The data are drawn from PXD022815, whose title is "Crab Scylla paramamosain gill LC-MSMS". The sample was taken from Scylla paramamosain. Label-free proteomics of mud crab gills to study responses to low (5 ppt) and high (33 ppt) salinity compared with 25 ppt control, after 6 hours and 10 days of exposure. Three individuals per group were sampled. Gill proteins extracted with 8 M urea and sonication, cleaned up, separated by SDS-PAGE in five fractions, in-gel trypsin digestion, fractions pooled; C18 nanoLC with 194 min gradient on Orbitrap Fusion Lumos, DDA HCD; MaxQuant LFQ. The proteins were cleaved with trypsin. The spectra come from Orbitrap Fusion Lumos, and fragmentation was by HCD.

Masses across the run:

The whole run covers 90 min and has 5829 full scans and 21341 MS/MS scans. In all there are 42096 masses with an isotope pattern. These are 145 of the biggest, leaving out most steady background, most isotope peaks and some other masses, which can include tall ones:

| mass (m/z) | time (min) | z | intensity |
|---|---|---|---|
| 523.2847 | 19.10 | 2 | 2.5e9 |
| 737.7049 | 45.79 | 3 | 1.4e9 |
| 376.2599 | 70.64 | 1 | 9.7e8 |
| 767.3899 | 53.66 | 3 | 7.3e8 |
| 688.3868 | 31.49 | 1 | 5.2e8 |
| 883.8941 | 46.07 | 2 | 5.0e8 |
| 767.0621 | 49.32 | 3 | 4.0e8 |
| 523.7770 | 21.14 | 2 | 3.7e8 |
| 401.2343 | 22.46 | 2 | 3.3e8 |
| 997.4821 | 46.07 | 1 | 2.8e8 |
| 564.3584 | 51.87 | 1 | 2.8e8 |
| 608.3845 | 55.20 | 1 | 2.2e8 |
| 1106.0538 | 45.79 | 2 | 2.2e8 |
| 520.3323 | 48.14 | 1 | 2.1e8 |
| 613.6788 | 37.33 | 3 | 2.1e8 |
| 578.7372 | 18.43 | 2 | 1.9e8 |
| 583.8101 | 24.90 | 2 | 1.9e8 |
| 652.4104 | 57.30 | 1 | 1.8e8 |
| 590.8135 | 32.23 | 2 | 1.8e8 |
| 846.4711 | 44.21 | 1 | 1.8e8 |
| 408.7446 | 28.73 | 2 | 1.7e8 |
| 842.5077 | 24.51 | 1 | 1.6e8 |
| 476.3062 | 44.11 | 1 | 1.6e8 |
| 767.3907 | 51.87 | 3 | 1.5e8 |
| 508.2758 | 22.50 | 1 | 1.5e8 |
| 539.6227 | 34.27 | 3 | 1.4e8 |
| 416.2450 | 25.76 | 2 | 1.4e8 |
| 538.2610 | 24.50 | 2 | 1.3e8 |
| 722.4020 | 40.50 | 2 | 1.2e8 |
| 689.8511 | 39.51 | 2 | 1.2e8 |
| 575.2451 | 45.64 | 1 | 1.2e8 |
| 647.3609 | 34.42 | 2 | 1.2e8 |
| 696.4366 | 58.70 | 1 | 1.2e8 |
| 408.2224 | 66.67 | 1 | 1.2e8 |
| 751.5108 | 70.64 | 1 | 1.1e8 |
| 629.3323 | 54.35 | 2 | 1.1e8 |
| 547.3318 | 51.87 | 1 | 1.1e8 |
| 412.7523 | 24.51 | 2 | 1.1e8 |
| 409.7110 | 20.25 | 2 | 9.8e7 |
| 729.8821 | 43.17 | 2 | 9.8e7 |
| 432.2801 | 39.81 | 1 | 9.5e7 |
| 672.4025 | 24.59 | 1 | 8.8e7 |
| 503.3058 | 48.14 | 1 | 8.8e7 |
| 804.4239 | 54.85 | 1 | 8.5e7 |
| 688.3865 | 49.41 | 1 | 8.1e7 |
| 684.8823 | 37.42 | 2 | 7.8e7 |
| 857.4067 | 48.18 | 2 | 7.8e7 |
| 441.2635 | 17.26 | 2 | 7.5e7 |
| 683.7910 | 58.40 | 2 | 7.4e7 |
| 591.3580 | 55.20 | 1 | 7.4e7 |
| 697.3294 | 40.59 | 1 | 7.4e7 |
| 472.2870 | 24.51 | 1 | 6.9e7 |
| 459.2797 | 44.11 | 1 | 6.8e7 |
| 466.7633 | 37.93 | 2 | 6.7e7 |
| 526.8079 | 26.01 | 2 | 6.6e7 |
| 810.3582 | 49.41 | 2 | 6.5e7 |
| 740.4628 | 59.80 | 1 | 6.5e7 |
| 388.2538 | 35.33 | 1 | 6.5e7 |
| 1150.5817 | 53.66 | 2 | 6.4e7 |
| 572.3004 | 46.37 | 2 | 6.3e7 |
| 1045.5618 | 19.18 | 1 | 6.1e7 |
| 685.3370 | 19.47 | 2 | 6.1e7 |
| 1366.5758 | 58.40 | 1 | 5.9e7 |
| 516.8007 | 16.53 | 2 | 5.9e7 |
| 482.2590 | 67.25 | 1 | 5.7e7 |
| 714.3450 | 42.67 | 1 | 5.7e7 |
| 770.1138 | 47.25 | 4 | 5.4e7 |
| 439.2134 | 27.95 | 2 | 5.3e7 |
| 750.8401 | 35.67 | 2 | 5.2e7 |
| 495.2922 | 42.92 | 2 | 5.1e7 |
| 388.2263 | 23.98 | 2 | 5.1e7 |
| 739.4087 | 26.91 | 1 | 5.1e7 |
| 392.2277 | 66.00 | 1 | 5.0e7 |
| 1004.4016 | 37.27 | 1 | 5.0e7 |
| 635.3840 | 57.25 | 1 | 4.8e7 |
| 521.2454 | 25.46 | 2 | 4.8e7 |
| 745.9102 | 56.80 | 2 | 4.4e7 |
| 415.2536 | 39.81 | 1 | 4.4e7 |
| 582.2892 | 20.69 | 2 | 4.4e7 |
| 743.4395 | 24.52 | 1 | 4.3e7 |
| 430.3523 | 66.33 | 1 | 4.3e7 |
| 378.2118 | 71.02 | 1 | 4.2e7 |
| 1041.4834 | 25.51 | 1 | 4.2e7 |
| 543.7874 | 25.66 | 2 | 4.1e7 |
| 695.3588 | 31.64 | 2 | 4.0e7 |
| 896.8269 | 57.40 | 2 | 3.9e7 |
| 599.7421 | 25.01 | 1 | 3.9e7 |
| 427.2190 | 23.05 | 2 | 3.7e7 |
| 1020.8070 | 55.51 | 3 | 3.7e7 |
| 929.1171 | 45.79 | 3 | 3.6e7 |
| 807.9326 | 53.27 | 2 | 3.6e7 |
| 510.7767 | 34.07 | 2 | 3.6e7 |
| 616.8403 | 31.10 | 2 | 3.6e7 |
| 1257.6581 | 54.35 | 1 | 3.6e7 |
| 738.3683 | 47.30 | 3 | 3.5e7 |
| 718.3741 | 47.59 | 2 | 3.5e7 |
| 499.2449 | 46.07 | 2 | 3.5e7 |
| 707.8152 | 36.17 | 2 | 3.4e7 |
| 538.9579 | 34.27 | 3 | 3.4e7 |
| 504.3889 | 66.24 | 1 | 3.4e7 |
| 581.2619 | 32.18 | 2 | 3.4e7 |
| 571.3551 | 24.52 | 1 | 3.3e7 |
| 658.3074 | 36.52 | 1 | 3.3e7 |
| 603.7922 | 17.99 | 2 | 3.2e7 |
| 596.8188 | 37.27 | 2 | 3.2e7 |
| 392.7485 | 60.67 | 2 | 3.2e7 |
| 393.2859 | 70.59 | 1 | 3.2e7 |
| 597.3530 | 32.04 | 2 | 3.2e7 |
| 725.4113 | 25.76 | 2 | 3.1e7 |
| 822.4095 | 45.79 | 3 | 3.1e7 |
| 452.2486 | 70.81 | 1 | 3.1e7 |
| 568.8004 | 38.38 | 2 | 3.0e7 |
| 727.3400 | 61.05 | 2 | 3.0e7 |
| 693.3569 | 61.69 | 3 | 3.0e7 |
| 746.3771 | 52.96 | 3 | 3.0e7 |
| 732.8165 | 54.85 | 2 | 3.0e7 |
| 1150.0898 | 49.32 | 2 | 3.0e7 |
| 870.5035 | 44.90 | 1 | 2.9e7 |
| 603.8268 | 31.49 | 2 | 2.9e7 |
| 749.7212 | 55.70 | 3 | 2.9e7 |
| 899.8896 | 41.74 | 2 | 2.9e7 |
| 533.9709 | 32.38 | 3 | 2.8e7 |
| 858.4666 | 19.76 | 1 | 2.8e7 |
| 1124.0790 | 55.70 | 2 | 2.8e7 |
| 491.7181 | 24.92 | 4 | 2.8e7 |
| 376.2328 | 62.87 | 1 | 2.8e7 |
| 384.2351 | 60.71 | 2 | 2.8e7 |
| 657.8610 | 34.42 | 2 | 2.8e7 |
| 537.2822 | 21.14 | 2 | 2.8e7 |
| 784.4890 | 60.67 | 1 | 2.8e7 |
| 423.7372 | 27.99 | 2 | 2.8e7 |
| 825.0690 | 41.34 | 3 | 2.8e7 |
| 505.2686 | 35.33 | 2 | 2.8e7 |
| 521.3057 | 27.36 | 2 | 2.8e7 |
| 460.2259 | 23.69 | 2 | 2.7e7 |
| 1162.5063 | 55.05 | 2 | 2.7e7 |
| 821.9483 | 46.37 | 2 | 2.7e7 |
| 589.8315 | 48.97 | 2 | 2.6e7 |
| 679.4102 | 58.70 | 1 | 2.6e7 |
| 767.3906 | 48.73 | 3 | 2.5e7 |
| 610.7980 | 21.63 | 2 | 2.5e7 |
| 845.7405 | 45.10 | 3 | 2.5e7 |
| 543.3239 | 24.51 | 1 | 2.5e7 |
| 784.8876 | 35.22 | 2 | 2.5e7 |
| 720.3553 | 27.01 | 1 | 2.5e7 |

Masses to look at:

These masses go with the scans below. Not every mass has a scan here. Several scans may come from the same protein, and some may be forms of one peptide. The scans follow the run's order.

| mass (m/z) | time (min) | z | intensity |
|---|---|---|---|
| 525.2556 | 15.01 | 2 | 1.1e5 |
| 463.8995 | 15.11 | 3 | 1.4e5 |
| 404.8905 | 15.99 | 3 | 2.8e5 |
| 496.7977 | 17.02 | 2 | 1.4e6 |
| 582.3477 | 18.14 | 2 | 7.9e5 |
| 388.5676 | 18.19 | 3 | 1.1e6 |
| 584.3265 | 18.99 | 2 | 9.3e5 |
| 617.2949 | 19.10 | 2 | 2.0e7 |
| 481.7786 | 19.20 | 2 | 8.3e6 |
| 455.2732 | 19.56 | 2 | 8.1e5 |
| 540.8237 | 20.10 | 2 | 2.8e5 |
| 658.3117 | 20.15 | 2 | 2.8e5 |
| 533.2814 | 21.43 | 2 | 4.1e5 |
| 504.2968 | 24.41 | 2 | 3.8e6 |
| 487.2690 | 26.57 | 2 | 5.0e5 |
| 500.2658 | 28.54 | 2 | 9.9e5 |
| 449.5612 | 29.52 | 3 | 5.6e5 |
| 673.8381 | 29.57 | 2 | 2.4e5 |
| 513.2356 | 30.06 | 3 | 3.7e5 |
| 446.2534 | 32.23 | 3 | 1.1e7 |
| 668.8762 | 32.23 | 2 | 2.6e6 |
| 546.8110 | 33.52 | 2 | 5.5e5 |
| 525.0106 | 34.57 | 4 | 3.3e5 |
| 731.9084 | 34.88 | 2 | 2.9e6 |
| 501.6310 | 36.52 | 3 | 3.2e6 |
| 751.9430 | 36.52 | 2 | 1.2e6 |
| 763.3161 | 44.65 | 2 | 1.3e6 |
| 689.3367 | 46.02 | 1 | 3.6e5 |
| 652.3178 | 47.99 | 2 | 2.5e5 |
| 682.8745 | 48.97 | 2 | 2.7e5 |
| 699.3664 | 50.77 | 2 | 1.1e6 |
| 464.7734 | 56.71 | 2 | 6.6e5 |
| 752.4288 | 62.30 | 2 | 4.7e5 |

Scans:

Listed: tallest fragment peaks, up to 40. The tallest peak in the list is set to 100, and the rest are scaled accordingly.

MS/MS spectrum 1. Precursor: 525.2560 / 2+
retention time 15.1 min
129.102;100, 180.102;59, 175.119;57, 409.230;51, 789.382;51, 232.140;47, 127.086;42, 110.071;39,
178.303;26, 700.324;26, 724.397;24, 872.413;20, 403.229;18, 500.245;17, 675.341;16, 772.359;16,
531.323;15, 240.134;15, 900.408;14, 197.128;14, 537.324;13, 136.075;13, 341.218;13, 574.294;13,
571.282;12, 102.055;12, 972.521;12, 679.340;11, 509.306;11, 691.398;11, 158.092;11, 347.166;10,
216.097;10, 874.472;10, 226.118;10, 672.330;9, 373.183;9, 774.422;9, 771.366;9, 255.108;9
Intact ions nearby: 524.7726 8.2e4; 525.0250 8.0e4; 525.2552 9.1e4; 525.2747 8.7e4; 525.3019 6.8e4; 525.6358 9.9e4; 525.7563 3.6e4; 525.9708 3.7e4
Marked peaks: 158.092 y1-NH3+, 175.119 y1+, 197.128 b2-CH4SO+, 232.140 y2+, 347.166 y3+, 574.294 y5+, 675.341 y6+, 771.366 y7-H2O+, 772.359 y7-NH3+, 789.382 y7+
Peptide call: LM[Oxidation]NTNIDGR
Posterior probability: 99%
Also possible: none

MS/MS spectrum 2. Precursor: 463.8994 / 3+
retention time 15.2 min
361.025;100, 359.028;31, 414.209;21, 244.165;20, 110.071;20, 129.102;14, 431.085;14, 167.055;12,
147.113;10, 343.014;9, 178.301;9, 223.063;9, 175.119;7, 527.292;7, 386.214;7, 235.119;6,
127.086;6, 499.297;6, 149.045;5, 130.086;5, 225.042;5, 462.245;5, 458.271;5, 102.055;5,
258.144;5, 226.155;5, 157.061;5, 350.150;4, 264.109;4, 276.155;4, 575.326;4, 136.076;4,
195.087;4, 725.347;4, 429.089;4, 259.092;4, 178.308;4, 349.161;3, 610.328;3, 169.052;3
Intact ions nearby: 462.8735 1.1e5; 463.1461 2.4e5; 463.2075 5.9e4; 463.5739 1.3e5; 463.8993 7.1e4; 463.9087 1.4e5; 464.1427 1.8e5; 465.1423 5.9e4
Marked peaks: 102.055 imm E, 129.102 y1-H2O+, 130.086 y1-NH3+, 147.113 y1+, 258.144 y2-H2O+, 276.155 y2+, 386.214 a4+, 414.209 b4+, 499.297 a5+, 527.292 b5+, 610.328 b6-H2O+
Peptide call: RAGELTEEEVEK
Posterior probability: 90%
Also possible: none

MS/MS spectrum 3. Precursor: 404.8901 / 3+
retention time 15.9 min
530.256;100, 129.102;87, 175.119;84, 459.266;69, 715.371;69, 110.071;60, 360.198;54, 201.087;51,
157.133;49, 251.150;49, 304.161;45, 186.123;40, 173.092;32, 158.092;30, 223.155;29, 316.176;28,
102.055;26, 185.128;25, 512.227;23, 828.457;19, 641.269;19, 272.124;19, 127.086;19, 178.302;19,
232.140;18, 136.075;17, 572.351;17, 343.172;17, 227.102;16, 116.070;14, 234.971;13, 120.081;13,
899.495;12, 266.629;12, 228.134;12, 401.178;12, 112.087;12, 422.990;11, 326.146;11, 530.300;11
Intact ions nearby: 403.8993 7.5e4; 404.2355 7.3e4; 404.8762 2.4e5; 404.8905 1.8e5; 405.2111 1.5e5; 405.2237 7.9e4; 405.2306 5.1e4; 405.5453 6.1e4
Marked peaks: 102.055 imm E, 112.087 imm R-NH3, 157.133 a2+, 158.092 y1-NH3+, 175.119 y1+, 185.128 b2+, 272.124 int. AEA, 304.161 y2+, 530.256 y4+, 715.371 y6+, 828.457 y7+, 899.495 y8+
Peptide call: LAEALGKPEER
Posterior probability: 98%
Also possible: none

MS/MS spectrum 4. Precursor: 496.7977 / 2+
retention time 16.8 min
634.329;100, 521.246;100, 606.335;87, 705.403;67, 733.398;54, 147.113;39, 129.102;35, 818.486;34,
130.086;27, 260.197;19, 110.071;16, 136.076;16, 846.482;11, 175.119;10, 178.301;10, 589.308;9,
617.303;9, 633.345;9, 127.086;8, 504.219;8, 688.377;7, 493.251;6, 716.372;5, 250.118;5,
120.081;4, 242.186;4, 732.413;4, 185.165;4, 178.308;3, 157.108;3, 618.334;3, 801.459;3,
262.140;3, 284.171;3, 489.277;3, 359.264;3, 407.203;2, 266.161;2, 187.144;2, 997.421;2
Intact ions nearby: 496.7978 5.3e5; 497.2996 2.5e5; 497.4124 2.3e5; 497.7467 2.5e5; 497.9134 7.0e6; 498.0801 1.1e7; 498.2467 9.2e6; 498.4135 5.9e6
Marked peaks: 129.102 y1-H2O+, 130.086 y1-NH3+, 136.076 imm Y, 147.113 y1+, 242.186 y2-H2O+, 260.197 y2+, 359.264 y3+, 407.203 b3+, 493.251 a4+, 504.219 b4-NH3+, 521.246 b4+, 606.335 a5+, 617.303 b5-NH3+, 634.329 b5+, 705.403 a6+, 716.372 b6-NH3+, 733.398 b6+, 818.486 a7+, 846.482 b7+
Peptide call: RYSNIVLK
Posterior probability: 99%
Also possible: none

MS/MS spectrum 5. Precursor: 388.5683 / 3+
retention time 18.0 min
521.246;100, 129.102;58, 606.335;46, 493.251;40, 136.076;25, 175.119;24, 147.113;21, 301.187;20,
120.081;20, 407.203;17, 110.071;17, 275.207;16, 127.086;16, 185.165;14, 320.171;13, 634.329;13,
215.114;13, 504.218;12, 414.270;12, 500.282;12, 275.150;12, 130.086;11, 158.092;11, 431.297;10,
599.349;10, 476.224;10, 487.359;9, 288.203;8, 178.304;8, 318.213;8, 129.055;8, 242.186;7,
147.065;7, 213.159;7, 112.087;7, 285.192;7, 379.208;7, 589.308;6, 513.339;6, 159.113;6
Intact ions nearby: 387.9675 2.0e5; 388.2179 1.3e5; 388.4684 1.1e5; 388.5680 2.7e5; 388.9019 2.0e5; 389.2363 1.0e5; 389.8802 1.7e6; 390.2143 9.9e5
Relative to scan 4, the neutral mass is about 171.10 Da heavier. Recurring here: scan 4's b3+, b4+, b5+ and y1+. Moved by the same mass: scan 4's y2+ to 431.297 (y3+ here).
Marked peaks: 112.087 imm R-NH3, 129.102 y1-H2O+, 130.086 y1-NH3+, 136.076 imm Y, 147.113 y1+, 185.165 int. IV-CO, 213.159 int. IV, 285.192 int. LK[Carbamyl], 301.187 y2-NH3+, 318.213 y2+, 320.171 b2+, 379.208 a3+, 407.203 b3+, 414.270 y3-NH3+, 431.297 y3+, 493.251 a4+, 504.218 b4-NH3+, 513.339 y4-NH3+, 521.246 b4+, 606.335 a5+, 634.329 b5+
Peptide call: RYSNIVLK[Carbamyl]K
Posterior probability: 90%
Also possible: none

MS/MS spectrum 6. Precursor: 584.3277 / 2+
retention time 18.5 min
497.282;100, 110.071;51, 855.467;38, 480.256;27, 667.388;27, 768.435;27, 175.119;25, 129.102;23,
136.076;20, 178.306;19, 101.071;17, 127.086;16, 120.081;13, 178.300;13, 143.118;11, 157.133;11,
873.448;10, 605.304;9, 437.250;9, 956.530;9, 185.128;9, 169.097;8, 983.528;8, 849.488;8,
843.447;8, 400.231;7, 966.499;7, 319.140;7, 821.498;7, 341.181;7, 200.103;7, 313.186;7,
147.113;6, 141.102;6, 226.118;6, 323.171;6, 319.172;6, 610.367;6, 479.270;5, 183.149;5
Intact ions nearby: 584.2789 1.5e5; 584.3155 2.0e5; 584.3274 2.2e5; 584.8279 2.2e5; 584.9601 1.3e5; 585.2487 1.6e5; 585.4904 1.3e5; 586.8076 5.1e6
Marked peaks: 101.071 imm Q, 157.133 a2+, 175.119 y1+, 185.128 b2+, 200.103 int. AQ, 226.118 int. PQ, 313.186 b3+, 323.171 int. PPQ, 400.231 y3+, 479.270 y4-H2O+, 480.256 y4-NH3+, 497.282 y4+, 610.367 y5+, 667.388 y6+, 855.467 y8+, 966.499 y9-NH3+, 983.528 y9+
Peptide call: LAQSTGIPPQR
Posterior probability: 99%
Also possible: none

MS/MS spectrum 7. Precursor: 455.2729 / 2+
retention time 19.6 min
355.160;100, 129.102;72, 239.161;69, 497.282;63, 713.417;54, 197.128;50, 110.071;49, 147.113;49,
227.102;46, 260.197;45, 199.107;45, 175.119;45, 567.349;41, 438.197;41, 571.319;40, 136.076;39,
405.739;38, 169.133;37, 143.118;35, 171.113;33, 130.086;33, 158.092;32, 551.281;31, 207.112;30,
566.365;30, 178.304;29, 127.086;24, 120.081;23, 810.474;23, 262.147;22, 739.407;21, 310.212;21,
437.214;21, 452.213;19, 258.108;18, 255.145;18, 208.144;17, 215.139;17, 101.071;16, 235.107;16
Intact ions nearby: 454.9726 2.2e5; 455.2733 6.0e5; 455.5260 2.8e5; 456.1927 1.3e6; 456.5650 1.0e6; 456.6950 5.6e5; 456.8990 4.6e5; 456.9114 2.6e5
Marked peaks: 101.071 imm Q, 129.102 y1-H2O+, 130.086 y1-NH3+, 147.113 y1+, 169.133 a2+, 197.128 b2+, 260.197 y2+, 310.212 int. PVI, 355.160 int. PEQ, 405.739 y7++, 452.213 int. PEQP, 551.281 b5+, 567.349 y5-NH3+, 713.417 y6+, 810.474 y7+
Peptide call: VPEQPVIK
Posterior probability: 90%
Also possible: none

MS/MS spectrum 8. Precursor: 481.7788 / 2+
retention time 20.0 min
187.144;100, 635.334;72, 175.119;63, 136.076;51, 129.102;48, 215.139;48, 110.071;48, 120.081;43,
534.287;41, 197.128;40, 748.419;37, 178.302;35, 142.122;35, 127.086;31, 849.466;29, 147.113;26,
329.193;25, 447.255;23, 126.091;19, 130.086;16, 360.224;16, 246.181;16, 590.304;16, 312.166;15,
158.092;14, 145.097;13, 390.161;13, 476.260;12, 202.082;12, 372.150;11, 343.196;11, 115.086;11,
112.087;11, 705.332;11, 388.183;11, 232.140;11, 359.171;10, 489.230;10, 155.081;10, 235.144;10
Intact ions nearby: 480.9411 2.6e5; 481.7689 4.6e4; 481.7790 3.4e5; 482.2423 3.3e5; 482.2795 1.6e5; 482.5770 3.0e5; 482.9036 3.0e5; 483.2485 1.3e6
Marked peaks: 129.102 y1-H2O+, 130.086 y1-NH3+, 147.113 y1+, 187.144 a2+, 197.128 b2-H2O+, 202.082 int. SN, 215.139 b2+, 246.181 y2+, 343.196 y3-NH3+, 360.224 y3+, 388.183 int. SSNV, 390.161 int. TSSN, 447.255 y4+, 534.287 y5+, 635.334 y6+, 748.419 y7+, 849.466 y8+
Peptide call: ITLTSSNVK
Posterior probability: 99%
Also possible: none

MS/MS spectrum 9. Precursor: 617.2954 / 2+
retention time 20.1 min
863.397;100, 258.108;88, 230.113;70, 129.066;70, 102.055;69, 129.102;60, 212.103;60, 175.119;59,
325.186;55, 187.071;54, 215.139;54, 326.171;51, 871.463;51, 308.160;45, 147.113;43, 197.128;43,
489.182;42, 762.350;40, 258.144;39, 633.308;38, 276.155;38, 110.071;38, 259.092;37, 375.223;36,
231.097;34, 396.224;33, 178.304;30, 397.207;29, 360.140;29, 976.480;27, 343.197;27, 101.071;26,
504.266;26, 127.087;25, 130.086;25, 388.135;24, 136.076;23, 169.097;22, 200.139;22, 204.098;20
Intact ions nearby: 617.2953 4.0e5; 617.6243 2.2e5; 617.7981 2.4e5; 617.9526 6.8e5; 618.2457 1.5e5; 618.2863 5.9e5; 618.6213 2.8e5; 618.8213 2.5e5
Against scan 2, the neutral mass is about 156.10 Da lighter. The peaks in common include that scan's y1+ and y2+. Moved by the same mass: that scan's b4+ to 258.108 (b3+ here).
Marked peaks: 101.071 a2+, 102.055 imm E, 129.066 b2+, 129.102 y1-H2O+, 130.086 y1-NH3+, 147.113 y1+, 230.113 a3+, 258.108 b3+, 258.144 y2-H2O+, 276.155 y2+, 360.140 int. TEE, 375.223 y3+, 388.135 int. EEE, 489.182 int. TEEE, 504.266 y4+, 633.308 y5+, 762.350 y6+, 863.397 y7+, 976.480 y8+
Peptide call: AGELTEEEVEK
Posterior probability: 99%
Also possible: none

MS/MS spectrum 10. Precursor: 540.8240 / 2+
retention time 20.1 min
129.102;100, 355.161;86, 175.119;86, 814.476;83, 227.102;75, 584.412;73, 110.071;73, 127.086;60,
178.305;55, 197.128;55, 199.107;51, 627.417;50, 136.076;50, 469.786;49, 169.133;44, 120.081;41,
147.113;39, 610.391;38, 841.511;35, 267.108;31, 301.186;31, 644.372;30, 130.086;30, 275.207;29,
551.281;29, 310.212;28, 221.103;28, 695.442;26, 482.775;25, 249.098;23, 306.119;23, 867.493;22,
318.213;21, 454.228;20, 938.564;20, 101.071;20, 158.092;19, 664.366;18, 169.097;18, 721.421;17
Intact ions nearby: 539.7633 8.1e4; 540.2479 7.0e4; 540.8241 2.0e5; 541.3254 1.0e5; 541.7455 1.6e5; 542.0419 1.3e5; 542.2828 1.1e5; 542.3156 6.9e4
Marked peaks: 101.071 imm Q, 129.102 y1-H2O+, 130.086 y1-NH3+, 147.113 y1+, 275.207 y2+, 469.786 y8++, 584.412 y5+, 695.442 y6-NH3+, 841.511 y7+, 938.564 y8+
Peptide call: [Carbamyl]-VPEQPVIKK
Posterior probability: 85%
Also possible: none

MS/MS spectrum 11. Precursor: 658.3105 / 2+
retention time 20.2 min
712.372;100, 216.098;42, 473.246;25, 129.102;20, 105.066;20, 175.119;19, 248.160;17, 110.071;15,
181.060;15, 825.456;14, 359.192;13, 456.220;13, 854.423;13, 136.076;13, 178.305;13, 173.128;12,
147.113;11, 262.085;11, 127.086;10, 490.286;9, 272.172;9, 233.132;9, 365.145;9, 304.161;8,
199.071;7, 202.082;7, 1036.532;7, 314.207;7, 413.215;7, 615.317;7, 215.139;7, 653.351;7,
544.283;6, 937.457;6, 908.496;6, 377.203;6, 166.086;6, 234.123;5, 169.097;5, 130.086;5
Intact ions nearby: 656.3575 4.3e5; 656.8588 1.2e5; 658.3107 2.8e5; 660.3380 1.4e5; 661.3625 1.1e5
Marked peaks: 129.102 y1-H2O+, 130.086 y1-NH3+, 136.076 imm Y, 147.113 y1+, 199.071 b2-NH3+, 216.098 b2+, 248.160 y2+, 359.192 y3-H2O+, 365.145 int. SNY, 377.203 y3+, 490.286 y4+, 653.351 y5+, 854.423 y7+, 937.457 y8-CH4SO+, 1036.532 y9-CH4SO+
Peptide call: SQVM[Oxidation]SNYLETK
Posterior probability: 99%
Also possible: none

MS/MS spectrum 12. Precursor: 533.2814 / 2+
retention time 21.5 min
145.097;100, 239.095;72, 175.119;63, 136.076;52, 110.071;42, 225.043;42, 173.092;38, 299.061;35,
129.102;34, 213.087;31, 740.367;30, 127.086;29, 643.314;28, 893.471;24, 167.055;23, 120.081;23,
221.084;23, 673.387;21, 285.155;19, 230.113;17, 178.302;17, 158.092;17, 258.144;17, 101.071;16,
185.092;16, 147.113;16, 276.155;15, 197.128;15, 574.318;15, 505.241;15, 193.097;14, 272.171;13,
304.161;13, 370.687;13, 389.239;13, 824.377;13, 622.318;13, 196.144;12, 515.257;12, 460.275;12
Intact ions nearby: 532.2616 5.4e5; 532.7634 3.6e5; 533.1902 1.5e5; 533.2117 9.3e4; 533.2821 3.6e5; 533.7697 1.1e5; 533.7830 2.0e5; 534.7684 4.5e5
Marked peaks: 129.102 y1-H2O+, 136.076 imm Y, 145.097 a2+, 147.113 y1+, 173.092 b2+, 230.113 b3+, 258.144 y2-H2O+, 276.155 y2+, 285.155 int. VNA, 389.239 y3+, 460.275 y4+, 574.318 y5+, 673.387 y6+, 893.471 y8+
Peptide call: TAGYVNAIEK
Posterior probability: 99%
Also possible: none

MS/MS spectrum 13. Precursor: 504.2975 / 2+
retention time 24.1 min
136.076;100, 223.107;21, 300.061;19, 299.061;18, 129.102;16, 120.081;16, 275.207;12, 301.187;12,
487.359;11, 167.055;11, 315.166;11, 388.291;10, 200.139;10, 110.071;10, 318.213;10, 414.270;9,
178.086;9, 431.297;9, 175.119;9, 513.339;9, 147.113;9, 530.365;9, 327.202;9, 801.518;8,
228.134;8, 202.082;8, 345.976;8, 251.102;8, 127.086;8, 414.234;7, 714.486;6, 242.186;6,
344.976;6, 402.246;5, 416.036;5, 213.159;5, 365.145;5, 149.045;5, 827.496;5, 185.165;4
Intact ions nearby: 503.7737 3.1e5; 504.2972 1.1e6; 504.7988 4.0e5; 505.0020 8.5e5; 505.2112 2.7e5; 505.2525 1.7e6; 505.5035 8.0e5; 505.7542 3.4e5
Against scan 5, this peptide measures about 156.10 Da lighter. Recurring here: scan 5's y1+, y2+ and y3+. Moved by the same mass: scan 5's b3+ to 251.102 (b2+ here), b4+ to 365.145 (b3+ here).
Marked peaks: 129.102 y1-H2O+, 136.076 imm Y, 147.113 y1+, 185.165 int. IV-CO, 200.139 int. NI-CO, 202.082 int. SN, 213.159 int. IV, 223.107 a2+, 228.134 int. NI, 251.102 b2+, 301.187 y2-NH3+, 315.166 int. SNI, 318.213 y2+, 327.202 int. NIV, 365.145 b3+, 414.234 int. SNIV, 414.270 y3-NH3+, 431.297 y3+, 513.339 y4-NH3+, 530.365 y4+, 827.496 y7-NH3+
Peptide call: YSNIVLK[Carbamyl]K
Posterior probability: 85%
Also possible: none

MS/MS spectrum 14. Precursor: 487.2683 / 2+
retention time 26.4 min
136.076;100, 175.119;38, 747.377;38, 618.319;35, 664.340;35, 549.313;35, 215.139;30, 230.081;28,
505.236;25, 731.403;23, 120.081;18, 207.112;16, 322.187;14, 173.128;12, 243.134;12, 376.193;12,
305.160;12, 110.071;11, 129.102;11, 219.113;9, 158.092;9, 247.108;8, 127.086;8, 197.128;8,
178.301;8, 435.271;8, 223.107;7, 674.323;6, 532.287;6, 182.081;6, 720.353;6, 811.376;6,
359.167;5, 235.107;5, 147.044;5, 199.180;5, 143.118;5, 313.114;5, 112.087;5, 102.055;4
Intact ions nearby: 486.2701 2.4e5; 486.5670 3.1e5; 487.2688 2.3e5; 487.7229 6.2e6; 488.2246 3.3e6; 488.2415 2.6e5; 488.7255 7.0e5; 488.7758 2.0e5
Marked peaks: 102.055 a1+, 112.087 imm R-NH3, 158.092 y1-NH3+, 175.119 y1+, 215.139 a2+, 243.134 b2+, 359.167 y3-NH3+, 376.193 y3+, 505.236 y4+, 618.319 y5+, 731.403 y6+
Peptide call: ELLLENSR
Posterior probability: 95%
Also possible: none

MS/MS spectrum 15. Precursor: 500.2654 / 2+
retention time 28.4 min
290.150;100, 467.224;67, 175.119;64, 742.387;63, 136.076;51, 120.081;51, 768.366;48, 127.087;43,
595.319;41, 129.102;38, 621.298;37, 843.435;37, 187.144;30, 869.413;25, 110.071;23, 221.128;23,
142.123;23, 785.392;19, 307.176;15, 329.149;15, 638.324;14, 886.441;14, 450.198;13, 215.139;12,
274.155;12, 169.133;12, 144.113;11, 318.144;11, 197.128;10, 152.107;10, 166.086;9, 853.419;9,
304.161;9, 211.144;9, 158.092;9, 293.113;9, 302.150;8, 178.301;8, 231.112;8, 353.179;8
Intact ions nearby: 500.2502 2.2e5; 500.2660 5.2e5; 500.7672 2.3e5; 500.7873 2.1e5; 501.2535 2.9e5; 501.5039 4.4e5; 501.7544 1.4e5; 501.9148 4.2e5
Marked peaks: 120.081 imm F, 136.076 imm Y, 158.092 y1-NH3+, 175.119 y1+, 187.144 a2+, 197.128 b2-H2O+, 215.139 b2+, 293.113 int. YE, 304.161 y2+, 450.198 y3-NH3+, 467.224 y3+, 621.298 y4-NH3+, 638.324 y4+, 768.366 y5-NH3+, 785.392 y5+, 869.413 y6-NH3+, 886.441 y6+
Peptide call: LTFK[Carbamyl]YER
Posterior probability: 90%
Also possible: none

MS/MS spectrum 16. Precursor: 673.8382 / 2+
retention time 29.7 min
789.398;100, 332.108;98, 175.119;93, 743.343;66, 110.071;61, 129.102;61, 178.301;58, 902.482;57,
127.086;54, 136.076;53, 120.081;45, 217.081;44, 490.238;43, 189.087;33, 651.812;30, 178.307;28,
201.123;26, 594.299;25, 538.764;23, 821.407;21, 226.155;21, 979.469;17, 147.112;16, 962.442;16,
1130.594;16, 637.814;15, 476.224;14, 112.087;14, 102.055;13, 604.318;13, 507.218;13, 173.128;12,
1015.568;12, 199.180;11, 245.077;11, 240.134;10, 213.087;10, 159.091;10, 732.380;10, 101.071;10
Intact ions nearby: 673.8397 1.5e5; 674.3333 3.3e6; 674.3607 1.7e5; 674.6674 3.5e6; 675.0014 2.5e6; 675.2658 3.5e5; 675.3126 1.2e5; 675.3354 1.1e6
Marked peaks: 101.071 imm Q, 102.055 imm E, 112.087 imm R-NH3, 159.091 imm W, 175.119 y1+, 189.087 a2+, 217.081 b2+, 245.077 int. ED, 332.108 b3+, 476.224 y3+, 604.318 y4+, 732.380 y5+, 789.398 y6+, 902.482 y7+, 1015.568 y8+, 1130.594 y9+
Peptide call: SEDLLGQKWDR
Posterior probability: 99%
Also possible: none

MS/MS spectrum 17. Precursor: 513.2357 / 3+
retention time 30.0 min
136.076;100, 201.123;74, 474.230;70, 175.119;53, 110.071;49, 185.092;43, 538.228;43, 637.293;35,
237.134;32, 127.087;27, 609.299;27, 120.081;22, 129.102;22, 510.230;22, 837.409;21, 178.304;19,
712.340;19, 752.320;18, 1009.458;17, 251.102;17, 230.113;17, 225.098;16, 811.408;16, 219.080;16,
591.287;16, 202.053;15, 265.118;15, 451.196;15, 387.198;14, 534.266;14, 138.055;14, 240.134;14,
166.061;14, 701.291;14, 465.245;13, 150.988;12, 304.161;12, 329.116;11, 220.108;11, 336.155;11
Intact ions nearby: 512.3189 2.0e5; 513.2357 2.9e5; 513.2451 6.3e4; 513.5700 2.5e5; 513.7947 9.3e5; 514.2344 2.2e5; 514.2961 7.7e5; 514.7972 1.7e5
Marked peaks: 110.071 imm H, 136.076 imm Y, 175.119 y1+, 201.123 a2+, 225.098 int. HS, 237.134 int. VH, 251.102 int. YS, 304.161 y2+, 387.198 y3-CH4SO+, 451.196 y3+, 465.245 b4+, 474.230 y4-CH4SO+, 534.266 b5-H2O+, 538.228 y4+, 591.287 b6-H2O+, 609.299 b6+, 637.293 y5-CH4SO+, 701.291 y5+, 752.320 y6-CH4SO+, 837.409 b8+, 1009.458 y9-CH4SO+
Peptide call: DIVHSGLDYSM[Oxidation]ER
Posterior probability: 99%
Also possible: none

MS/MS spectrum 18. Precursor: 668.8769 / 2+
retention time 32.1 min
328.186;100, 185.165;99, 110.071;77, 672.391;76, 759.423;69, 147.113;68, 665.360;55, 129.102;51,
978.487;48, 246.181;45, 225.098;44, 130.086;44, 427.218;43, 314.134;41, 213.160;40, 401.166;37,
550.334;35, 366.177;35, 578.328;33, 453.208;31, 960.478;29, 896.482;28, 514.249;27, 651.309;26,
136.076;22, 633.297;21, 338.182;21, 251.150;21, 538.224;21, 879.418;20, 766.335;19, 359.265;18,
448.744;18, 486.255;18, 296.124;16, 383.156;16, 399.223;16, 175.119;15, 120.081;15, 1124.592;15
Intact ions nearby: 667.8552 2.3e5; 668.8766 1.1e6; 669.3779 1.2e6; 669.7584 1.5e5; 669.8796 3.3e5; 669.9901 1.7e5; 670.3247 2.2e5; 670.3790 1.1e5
Marked peaks: 110.071 imm H, 129.102 y1-H2O+, 130.086 y1-NH3+, 147.113 y1+, 185.165 a2+, 213.160 b2+, 225.098 int. HS, 246.181 y2+, 251.150 int. LH, 296.124 int. PSE-H2O, 314.134 int. PSE, 328.186 b3+, 338.182 int. LHS, 359.265 y3+, 366.177 int. DLH, 401.166 int. SPSE, 427.218 int. PSEI, 448.744 y8++, 453.208 int. DLHS, 550.334 a5+, 578.328 b5+, 665.360 b6+, 672.391 y6+, 759.423 y7+, 896.482 y8+, 960.478 b9-H2O+, 978.487 b9+, 1124.592 y10+
Peptide call: VIDLHSPSEIVK
Posterior probability: 99%
Also possible: none

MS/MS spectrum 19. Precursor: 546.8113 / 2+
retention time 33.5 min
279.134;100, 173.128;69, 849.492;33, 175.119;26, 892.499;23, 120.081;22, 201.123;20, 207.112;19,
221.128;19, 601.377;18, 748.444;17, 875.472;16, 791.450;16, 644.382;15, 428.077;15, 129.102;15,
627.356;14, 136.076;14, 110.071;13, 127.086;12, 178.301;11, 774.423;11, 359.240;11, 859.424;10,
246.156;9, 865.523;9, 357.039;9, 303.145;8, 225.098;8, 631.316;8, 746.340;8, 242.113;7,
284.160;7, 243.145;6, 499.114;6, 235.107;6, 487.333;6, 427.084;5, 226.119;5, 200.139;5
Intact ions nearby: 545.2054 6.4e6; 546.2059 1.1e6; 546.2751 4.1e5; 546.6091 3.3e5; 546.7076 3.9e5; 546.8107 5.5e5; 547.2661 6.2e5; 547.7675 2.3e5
Marked peaks: 120.081 imm F, 173.128 a2+, 175.119 y1+, 201.123 b2+, 246.156 y2+, 284.160 b3-H2O+, 359.240 y3+, 627.356 y5-NH3+, 644.382 y5+, 774.423 y6-NH3+, 791.450 y6+, 875.472 y7-NH3+, 892.499 y7+
Peptide call: SLTFNK[Carbamyl]IAR
Posterior probability: 60%
Also possible: none

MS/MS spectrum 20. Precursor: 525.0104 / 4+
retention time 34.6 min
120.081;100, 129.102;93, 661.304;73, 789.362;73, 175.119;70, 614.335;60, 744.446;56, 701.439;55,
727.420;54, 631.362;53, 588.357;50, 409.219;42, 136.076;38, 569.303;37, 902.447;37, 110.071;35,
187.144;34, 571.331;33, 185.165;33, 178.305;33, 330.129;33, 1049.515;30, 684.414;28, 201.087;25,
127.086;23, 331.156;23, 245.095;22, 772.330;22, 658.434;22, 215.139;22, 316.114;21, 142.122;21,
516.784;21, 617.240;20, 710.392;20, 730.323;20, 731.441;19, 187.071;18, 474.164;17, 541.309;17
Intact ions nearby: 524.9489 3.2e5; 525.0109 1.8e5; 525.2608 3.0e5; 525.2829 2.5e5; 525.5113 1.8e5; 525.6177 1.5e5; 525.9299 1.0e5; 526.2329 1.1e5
Marked peaks: 110.071 imm H, 120.081 imm F, 175.119 y1+, 185.165 a2+, 331.156 y5++, 409.219 y3+, 474.164 int. PM[Oxidation]ND, 661.304 y5+, 772.330 y6-NH3+, 789.362 y6+, 902.447 y7+, 1049.515 y8+
Peptide call: VLKPM[Oxidation]NDSFFIQHDSFR
Posterior probability: 75%
Also possible: VLKP[Oxidation]MNDSFFIQHDSFR 15%

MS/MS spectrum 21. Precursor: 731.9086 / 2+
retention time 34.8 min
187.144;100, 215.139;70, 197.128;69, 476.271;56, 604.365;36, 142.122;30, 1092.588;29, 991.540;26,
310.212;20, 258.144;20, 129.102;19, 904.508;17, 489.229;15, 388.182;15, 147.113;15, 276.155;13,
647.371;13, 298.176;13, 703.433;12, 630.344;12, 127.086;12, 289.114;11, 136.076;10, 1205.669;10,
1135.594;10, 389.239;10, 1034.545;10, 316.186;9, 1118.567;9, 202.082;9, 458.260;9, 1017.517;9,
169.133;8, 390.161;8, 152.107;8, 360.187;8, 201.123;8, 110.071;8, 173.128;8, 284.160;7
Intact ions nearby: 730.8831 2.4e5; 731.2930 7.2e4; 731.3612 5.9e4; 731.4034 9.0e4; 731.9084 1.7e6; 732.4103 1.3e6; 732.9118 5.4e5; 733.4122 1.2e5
Against scan 8, this peptide measures about 500.26 Da heavier. The peaks in common include that scan's b2+ and y1+. Shifted by that mass: scan 8's y5+ to 1034.545 (y9+ here), y6+ to 1135.594 (y10+ here).
Marked peaks: 129.102 y1-H2O+, 147.113 y1+, 173.128 int. SL-CO, 187.144 a2+, 197.128 b2-H2O+, 201.123 int. SL, 202.082 int. SN, 215.139 b2+, 258.144 y2-H2O+, 276.155 y2+, 289.114 int. SSN, 298.176 int. TLT-H2O, 310.212 b3-H2O+, 316.186 int. TLT, 388.182 int. SSNV, 389.239 y3+, 390.161 int. TSSN, 458.260 y4-H2O+, 476.271 y4+, 630.344 y5-NH3+, 647.371 y5+, 1017.517 y9-NH3+, 1034.545 y9+, 1118.567 y10-NH3+, 1135.594 y10+
Peptide call: ITLTSSNVK[Carbamyl]SLEK
Posterior probability: 55%
Also possible: none

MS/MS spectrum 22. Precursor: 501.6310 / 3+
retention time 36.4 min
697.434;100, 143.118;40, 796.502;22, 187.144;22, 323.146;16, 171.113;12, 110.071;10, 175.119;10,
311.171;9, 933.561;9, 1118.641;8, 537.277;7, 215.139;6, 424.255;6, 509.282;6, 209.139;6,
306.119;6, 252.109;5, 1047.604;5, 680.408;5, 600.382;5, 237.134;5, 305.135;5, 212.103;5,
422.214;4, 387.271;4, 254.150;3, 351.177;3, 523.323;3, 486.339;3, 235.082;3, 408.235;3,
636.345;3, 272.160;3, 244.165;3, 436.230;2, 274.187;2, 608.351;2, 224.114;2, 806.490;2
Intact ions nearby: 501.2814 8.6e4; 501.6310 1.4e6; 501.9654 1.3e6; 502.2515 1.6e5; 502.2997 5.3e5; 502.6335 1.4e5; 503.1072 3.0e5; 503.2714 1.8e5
Marked peaks: 110.071 imm H, 143.118 a2+, 171.113 b2+, 175.119 y1+, 187.144 int. TI-CO, 209.139 int. HV-CO, 212.103 int. PN, 215.139 int. TI, 224.114 int. NH-CO, 237.134 int. HV, 244.165 a3+, 252.109 int. NH, 254.150 b3-H2O+, 272.160 b3+, 274.187 y2+, 311.171 int. VPN, 323.146 int. ANH, 351.177 int. NHV, 387.271 y3+, 422.214 int. ANHV, 424.255 int. PNVL, 436.230 int. IANH, 486.339 y4+, 509.282 b10++, 523.323 int. PNVLV, 600.382 y5+, 680.408 y6-NH3+, 697.434 y6+, 796.502 y7+, 933.561 y8+, 1047.604 y9+, 1118.641 y10+
Peptide call: AVTIANHVPNVLVR
Posterior probability: 99%
Also possible: none

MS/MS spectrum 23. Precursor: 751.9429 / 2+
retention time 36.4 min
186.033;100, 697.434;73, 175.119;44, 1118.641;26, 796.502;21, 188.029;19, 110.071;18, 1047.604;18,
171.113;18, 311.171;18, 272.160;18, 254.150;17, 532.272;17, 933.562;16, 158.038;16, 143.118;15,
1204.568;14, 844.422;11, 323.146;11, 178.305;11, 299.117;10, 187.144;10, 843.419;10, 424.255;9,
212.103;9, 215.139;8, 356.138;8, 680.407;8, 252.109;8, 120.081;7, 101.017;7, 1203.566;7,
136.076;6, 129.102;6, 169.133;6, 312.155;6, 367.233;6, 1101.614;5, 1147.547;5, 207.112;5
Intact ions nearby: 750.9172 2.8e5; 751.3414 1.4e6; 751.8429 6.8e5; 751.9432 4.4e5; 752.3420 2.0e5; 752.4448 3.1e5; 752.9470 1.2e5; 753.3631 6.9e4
The same neutral mass as scan 22, in a different charge state and at about the same time. Shared peaks include that scan's b2+, b3+, y1+, y6+, y7+, y8+, y9+ and y10+.
Marked peaks: 110.071 imm H, 143.118 a2+, 171.113 b2+, 175.119 y1+, 187.144 int. TI-CO, 212.103 int. PN, 215.139 int. TI, 252.109 int. NH, 254.150 b3-H2O+, 272.160 b3+, 311.171 int. VPN, 323.146 int. ANH, 367.233 b4-H2O+, 424.255 int. PNVL, 680.407 y6-NH3+, 697.434 y6+, 796.502 y7+, 933.562 y8+, 1047.604 y9+, 1101.614 y10-NH3+, 1118.641 y10+
Peptide call: AVTIANHVPNVLVR
Posterior probability: 99%
Also possible: none

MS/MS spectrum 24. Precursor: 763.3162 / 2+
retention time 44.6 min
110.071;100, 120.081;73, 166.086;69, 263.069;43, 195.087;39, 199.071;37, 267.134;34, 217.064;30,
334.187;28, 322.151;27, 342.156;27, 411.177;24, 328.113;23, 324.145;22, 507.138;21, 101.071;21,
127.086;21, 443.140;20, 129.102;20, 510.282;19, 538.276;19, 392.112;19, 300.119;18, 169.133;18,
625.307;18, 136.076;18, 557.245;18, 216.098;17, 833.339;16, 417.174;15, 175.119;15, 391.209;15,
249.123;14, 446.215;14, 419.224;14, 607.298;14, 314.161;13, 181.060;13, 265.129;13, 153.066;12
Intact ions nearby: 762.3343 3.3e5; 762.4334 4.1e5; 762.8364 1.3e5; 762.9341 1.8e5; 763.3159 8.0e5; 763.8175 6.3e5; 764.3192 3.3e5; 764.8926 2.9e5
Marked peaks: 101.071 imm Q, 110.071 imm H, 120.081 imm F, 166.086 y1+, 199.071 b2-CH4SO+, 249.123 y2-H2O+, 263.069 b2+, 267.134 y2+, 328.113 b3-CH4SO+, 334.187 int. PVH, 342.156 int. HGF, 391.209 int. PVHG, 392.112 b3+, 443.140 b4-CH4SO+, 507.138 b4+, 538.276 int. PVHGF, 625.307 int. PVHGFS, 833.339 b8-CH4SO+
Peptide call: M[Oxidation]DEDPVHGFSQTF
Posterior probability: 70%
Also possible: none

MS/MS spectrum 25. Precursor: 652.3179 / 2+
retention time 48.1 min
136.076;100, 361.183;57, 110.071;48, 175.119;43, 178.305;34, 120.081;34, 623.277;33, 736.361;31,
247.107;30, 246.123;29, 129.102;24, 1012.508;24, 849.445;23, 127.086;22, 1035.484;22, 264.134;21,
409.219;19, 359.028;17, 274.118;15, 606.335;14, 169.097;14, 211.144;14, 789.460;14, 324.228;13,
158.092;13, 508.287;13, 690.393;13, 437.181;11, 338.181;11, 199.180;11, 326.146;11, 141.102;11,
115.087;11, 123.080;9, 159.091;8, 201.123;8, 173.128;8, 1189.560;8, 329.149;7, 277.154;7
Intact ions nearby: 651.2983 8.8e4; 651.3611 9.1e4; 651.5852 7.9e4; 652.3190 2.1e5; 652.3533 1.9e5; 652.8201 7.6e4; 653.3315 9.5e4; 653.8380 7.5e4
Marked peaks: 120.081 imm F, 136.076 imm Y, 158.092 y1-NH3+, 175.119 y1+, 264.134 a2+, 274.118 b2-H2O+, 277.154 int. YL, 361.183 y3+, 437.181 b3-H2O+, 623.277 y5+, 736.361 y6+, 849.445 y7+, 1012.508 y8+
Peptide call: QYYLIFDGER
Posterior probability: 99%
Also possible: none

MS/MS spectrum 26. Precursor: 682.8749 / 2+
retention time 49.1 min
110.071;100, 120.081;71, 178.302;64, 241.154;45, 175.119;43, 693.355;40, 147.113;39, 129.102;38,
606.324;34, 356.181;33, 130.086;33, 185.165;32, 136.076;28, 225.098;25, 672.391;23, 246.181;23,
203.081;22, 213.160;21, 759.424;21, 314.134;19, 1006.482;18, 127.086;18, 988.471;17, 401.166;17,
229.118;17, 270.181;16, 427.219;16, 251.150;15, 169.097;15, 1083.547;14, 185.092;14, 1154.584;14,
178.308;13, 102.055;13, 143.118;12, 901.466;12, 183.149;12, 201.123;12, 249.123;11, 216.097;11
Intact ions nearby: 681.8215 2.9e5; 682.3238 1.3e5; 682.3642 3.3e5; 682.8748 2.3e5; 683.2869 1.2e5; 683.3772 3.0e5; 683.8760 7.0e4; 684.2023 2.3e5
Relative to scan 18, the neutral mass is about 28.00 Da heavier. The peaks in common include that scan's y1+, y2+, y6+ and y7+. Shifted by that mass: that scan's b2+ to 241.154, b3+ to 356.181, b5+ to 606.324, b6+ to 693.355, b9+ to 1006.482.
Marked peaks: 102.055 imm E, 110.071 imm H, 129.102 y1-H2O+, 130.086 y1-NH3+, 147.113 y1+, 185.092 int. SP, 201.123 int. ID-CO, 213.160 a2+, 225.098 int. HS, 229.118 int. ID, 241.154 b2+, 246.181 y2+, 251.150 int. LH, 314.134 int. PSE, 356.181 b3+, 401.166 int. SPSE, 427.219 int. PSEI, 606.324 b5+, 672.391 y6+, 693.355 b6+, 759.424 y7+, 988.471 b9-H2O+, 1006.482 b9+
Peptide call: [Formyl]-VIDLHSPSEIVK
Posterior probability: 85%
Also possible: none

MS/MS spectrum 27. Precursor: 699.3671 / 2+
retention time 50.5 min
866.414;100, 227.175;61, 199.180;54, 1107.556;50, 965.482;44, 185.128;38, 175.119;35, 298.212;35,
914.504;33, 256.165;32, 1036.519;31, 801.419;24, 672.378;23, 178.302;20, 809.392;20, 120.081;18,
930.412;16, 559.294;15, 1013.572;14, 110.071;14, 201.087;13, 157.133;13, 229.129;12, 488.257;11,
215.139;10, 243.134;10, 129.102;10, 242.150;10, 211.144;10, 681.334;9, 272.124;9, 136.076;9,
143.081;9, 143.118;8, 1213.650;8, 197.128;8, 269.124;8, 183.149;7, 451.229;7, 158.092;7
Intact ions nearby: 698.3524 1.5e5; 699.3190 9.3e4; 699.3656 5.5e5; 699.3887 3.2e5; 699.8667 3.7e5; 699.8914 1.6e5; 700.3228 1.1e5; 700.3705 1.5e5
Marked peaks: 120.081 imm F, 158.092 y1-NH3+, 175.119 y1+, 199.180 a2+, 227.175 b2+, 242.150 int. AAV, 256.165 int. LAA, 298.212 b3+, 451.229 y3+, 681.334 y5-CH4SO+, 809.392 y7-CH4SO+, 866.414 y8-CH4SO+, 930.412 y8+, 965.482 y9-CH4SO+, 1036.519 y10-CH4SO+, 1107.556 y11-CH4SO+
Peptide call: ILAAVGGAFM[Oxidation]FER
Posterior probability: 50%
Also possible: none

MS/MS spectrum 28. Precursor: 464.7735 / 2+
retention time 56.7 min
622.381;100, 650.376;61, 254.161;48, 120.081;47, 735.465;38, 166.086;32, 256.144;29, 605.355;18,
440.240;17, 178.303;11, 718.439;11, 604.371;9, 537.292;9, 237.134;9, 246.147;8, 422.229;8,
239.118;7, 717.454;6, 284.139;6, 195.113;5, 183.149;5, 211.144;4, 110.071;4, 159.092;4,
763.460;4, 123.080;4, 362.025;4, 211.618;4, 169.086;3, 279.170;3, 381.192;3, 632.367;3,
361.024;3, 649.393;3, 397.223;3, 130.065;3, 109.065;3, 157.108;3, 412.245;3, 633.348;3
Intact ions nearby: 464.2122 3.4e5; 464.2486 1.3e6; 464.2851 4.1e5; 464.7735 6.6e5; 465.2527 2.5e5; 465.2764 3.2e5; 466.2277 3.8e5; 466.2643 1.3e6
Marked peaks: 120.081 imm F, 159.092 imm W, 166.086 y1+, 183.149 int. PL-CO, 211.144 int. PL, 237.134 b2-NH3+, 254.161 b2+, 256.144 int. PW-CO, 279.170 y2+, 284.139 int. PW, 381.192 int. PWP, 397.223 int. WPL, 412.245 a3+, 422.229 b3-H2O+, 440.240 b3+, 537.292 b4+, 622.381 a5+, 632.367 b5-H2O+, 633.348 b5-NH3+, 650.376 b5+, 735.465 a6+, 763.460 b6+
Peptide call: RPWPLIF
Posterior probability: 98%
Also possible: none

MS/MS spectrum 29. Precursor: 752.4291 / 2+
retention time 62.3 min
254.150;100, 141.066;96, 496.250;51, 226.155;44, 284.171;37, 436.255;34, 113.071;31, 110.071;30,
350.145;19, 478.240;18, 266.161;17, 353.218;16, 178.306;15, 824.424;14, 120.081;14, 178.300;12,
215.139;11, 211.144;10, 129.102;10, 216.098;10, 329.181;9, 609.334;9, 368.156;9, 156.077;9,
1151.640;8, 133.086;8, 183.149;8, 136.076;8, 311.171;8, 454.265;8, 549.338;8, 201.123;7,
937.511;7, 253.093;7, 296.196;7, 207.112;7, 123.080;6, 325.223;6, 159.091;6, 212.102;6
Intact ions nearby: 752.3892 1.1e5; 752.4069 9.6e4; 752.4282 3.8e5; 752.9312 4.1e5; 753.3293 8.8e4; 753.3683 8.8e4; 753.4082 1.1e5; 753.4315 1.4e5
Marked peaks: 110.071 imm H, 113.071 a1+, 129.102 y1-H2O+, 141.066 b1+, 183.149 int. LP-CO, 201.123 int. VT, 211.144 int. LP, 215.139 int. TL, 216.098 int. TN, 226.155 a2+, 253.093 int. DH, 254.150 b2+, 266.161 y2-H2O+, 284.171 y2+, 311.171 int. ITN-H2O, 325.223 a3+, 329.181 int. ITN, 350.145 int. PDH, 353.218 b3+, 436.255 b4-H2O+, 454.265 b4+, 478.240 y4-H2O+, 496.250 y4+, 549.338 b5-H2O+, 609.334 y5+, 824.424 y7+, 937.511 y8+, 1151.640 y10+
Peptide call: [Carbamyl]-PLVTLITNLPDHK
Posterior probability: 85%
Also possible: none

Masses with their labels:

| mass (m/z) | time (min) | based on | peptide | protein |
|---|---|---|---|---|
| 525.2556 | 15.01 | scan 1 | LM[Oxidation]NTNIDGR | Small ribosomal subunit protein uS13 (A0AAW0TMW6) |
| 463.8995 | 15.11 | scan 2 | RAGELTEEEVEK | Small ribosomal subunit protein uS13 (A0AAW0TMW6) |
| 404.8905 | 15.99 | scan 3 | LAEALGKPEER | D-dopachrome decarboxylase (A0A0K1D9G1) |
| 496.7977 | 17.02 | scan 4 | RYSNIVLK | Small ribosomal subunit protein uS13 (A0AAW0TMW6) |
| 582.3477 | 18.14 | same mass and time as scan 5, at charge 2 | RYSNIVLK[Carbamyl]K | Small ribosomal subunit protein uS13 (A0AAW0TMW6) |
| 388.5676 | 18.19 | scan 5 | RYSNIVLK[Carbamyl]K | Small ribosomal subunit protein uS13 (A0AAW0TMW6) |
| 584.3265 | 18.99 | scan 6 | LAQSTGIPPQR | D-dopachrome decarboxylase (A0A0K1D9G1) |
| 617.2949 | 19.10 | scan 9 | AGELTEEEVEK | Small ribosomal subunit protein uS13 (A0AAW0TMW6) |
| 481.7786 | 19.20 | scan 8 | ITLTSSNVK | Small ribosomal subunit protein uS10 (A0AAW0SXV4) |
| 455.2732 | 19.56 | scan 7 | VPEQPVIK | Gillcin (A0A8T9DLA8) |
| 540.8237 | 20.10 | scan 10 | [Carbamyl]-VPEQPVIKK | Gillcin (A0A8T9DLA8) |
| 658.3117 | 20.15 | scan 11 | SQVM[Oxidation]SNYLETK | Small ribosomal subunit protein uS13 (A0AAW0TMW6) |
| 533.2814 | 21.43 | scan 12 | TAGYVNAIEK | GDH |
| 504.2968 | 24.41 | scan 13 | YSNIVLK[Carbamyl]K | Small ribosomal subunit protein uS13 (A0AAW0TMW6) |
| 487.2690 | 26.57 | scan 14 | ELLLENSR | Na+/K+/2Cl-cotransporter (A0AAW0TSZ5) |
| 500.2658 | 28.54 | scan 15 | LTFK[Carbamyl]YER | GDH |
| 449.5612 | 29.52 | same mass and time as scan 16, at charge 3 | SEDLLGQKWDR | MICOS complex subunit MIC10 (A0AAW0V291) |
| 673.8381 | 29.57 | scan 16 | SEDLLGQKWDR | MICOS complex subunit MIC10 (A0AAW0V291) |
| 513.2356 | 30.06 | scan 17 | DIVHSGLDYSM[Oxidation]ER | GDH |
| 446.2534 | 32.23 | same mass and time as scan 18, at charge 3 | VIDLHSPSEIVK | Small ribosomal subunit protein uS10 (A0AAW0SXV4) |
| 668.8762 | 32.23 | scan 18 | VIDLHSPSEIVK | Small ribosomal subunit protein uS10 (A0AAW0SXV4) |
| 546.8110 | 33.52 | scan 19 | SLTFNK[Carbamyl]IAR (uncertain) | NTF2-related export protein (A0AAW0UWM4), if the peptide is right |
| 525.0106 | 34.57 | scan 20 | VLKPM[Oxidation]NDSFFIQHDSFR (site uncertain) | NTF2-related export protein (A0AAW0UWM4) |
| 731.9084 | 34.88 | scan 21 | ITLTSSNVK[Carbamyl]SLEK (uncertain) | Small ribosomal subunit protein uS10 (A0AAW0SXV4), if the peptide is right |
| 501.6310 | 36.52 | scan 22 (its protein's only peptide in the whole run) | AVTIANHVPNVLVR | Uncharacterized protein (A0AAW0SUL1) (rests on one peptide) |
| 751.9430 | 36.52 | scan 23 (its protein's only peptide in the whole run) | AVTIANHVPNVLVR | Uncharacterized protein (A0AAW0SUL1) (rests on one peptide) |
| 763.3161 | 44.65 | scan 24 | M[Oxidation]DEDPVHGFSQTF (uncertain) | NTF2-related export protein (A0AAW0UWM4), if the peptide is right |
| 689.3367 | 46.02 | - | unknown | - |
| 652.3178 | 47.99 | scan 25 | QYYLIFDGER | NTF2-related export protein (A0AAW0UWM4) |
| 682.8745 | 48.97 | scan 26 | [Formyl]-VIDLHSPSEIVK | Small ribosomal subunit protein uS10 (A0AAW0SXV4) |
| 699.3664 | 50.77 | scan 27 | ILAAVGGAFM[Oxidation]FER (uncertain) | Complex III subunit 9 (A0AAW0SWL8), if the peptide is right |
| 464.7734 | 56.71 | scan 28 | RPWPLIF | MICOS complex subunit MIC10 (A0AAW0V291) |
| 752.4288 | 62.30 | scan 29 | [Carbamyl]-PLVTLITNLPDHK | D-dopachrome decarboxylase (A0A0K1D9G1) |

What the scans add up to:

- Scans 1, 2, 4, 5, 9, 11 and 13: 7 peptides of Small ribosomal subunit protein uS13 (O3P69_020112, A0AAW0TMW6). These scans cover residues 35-43, 59-67, 75-86 and 116-126 of its 172 residues.
- Scans 3, 6 and 29: 3 peptides of D-dopachrome decarboxylase (O3P69_005629, A0A0K1D9G1). These scans cover residues 2-14, 27-37 and 84-94 of its 115 residues.
- Scans 7 and 10: 2 peptides of Gillcin (A0A8T9DLA8). These scans cover residues 170-178 of its 216 residues.
- Scans 8, 18 and 26: 2 peptides of Small ribosomal subunit protein uS10 (O3P69_019778, A0AAW0SXV4). These scans cover residues 11-19 and 77-88 of its 93 residues. Scan 21 may belong here too.
- Scans 12, 15 and 17: 3 peptides of glutamate dehydrogenase [NAD(P)(+)] (GDH, A0A0B5CZE6). These scans cover residues 449-455, 499-511 and 531-540 of its 553 residues.
- Scans 16 and 28: 2 peptides of MICOS complex subunit MIC10 (O3P69_007254, A0AAW0V291). These scans cover residues 9-19 and 46-52 of its 98 residues.
- Scans 20 and 25: 2 peptides of NTF2-related export protein (O3P69_007647, A0AAW0UWM4). These scans cover residues 17-26 and 108-124 of its 130 residues. Scans 19 and 24 may belong here too.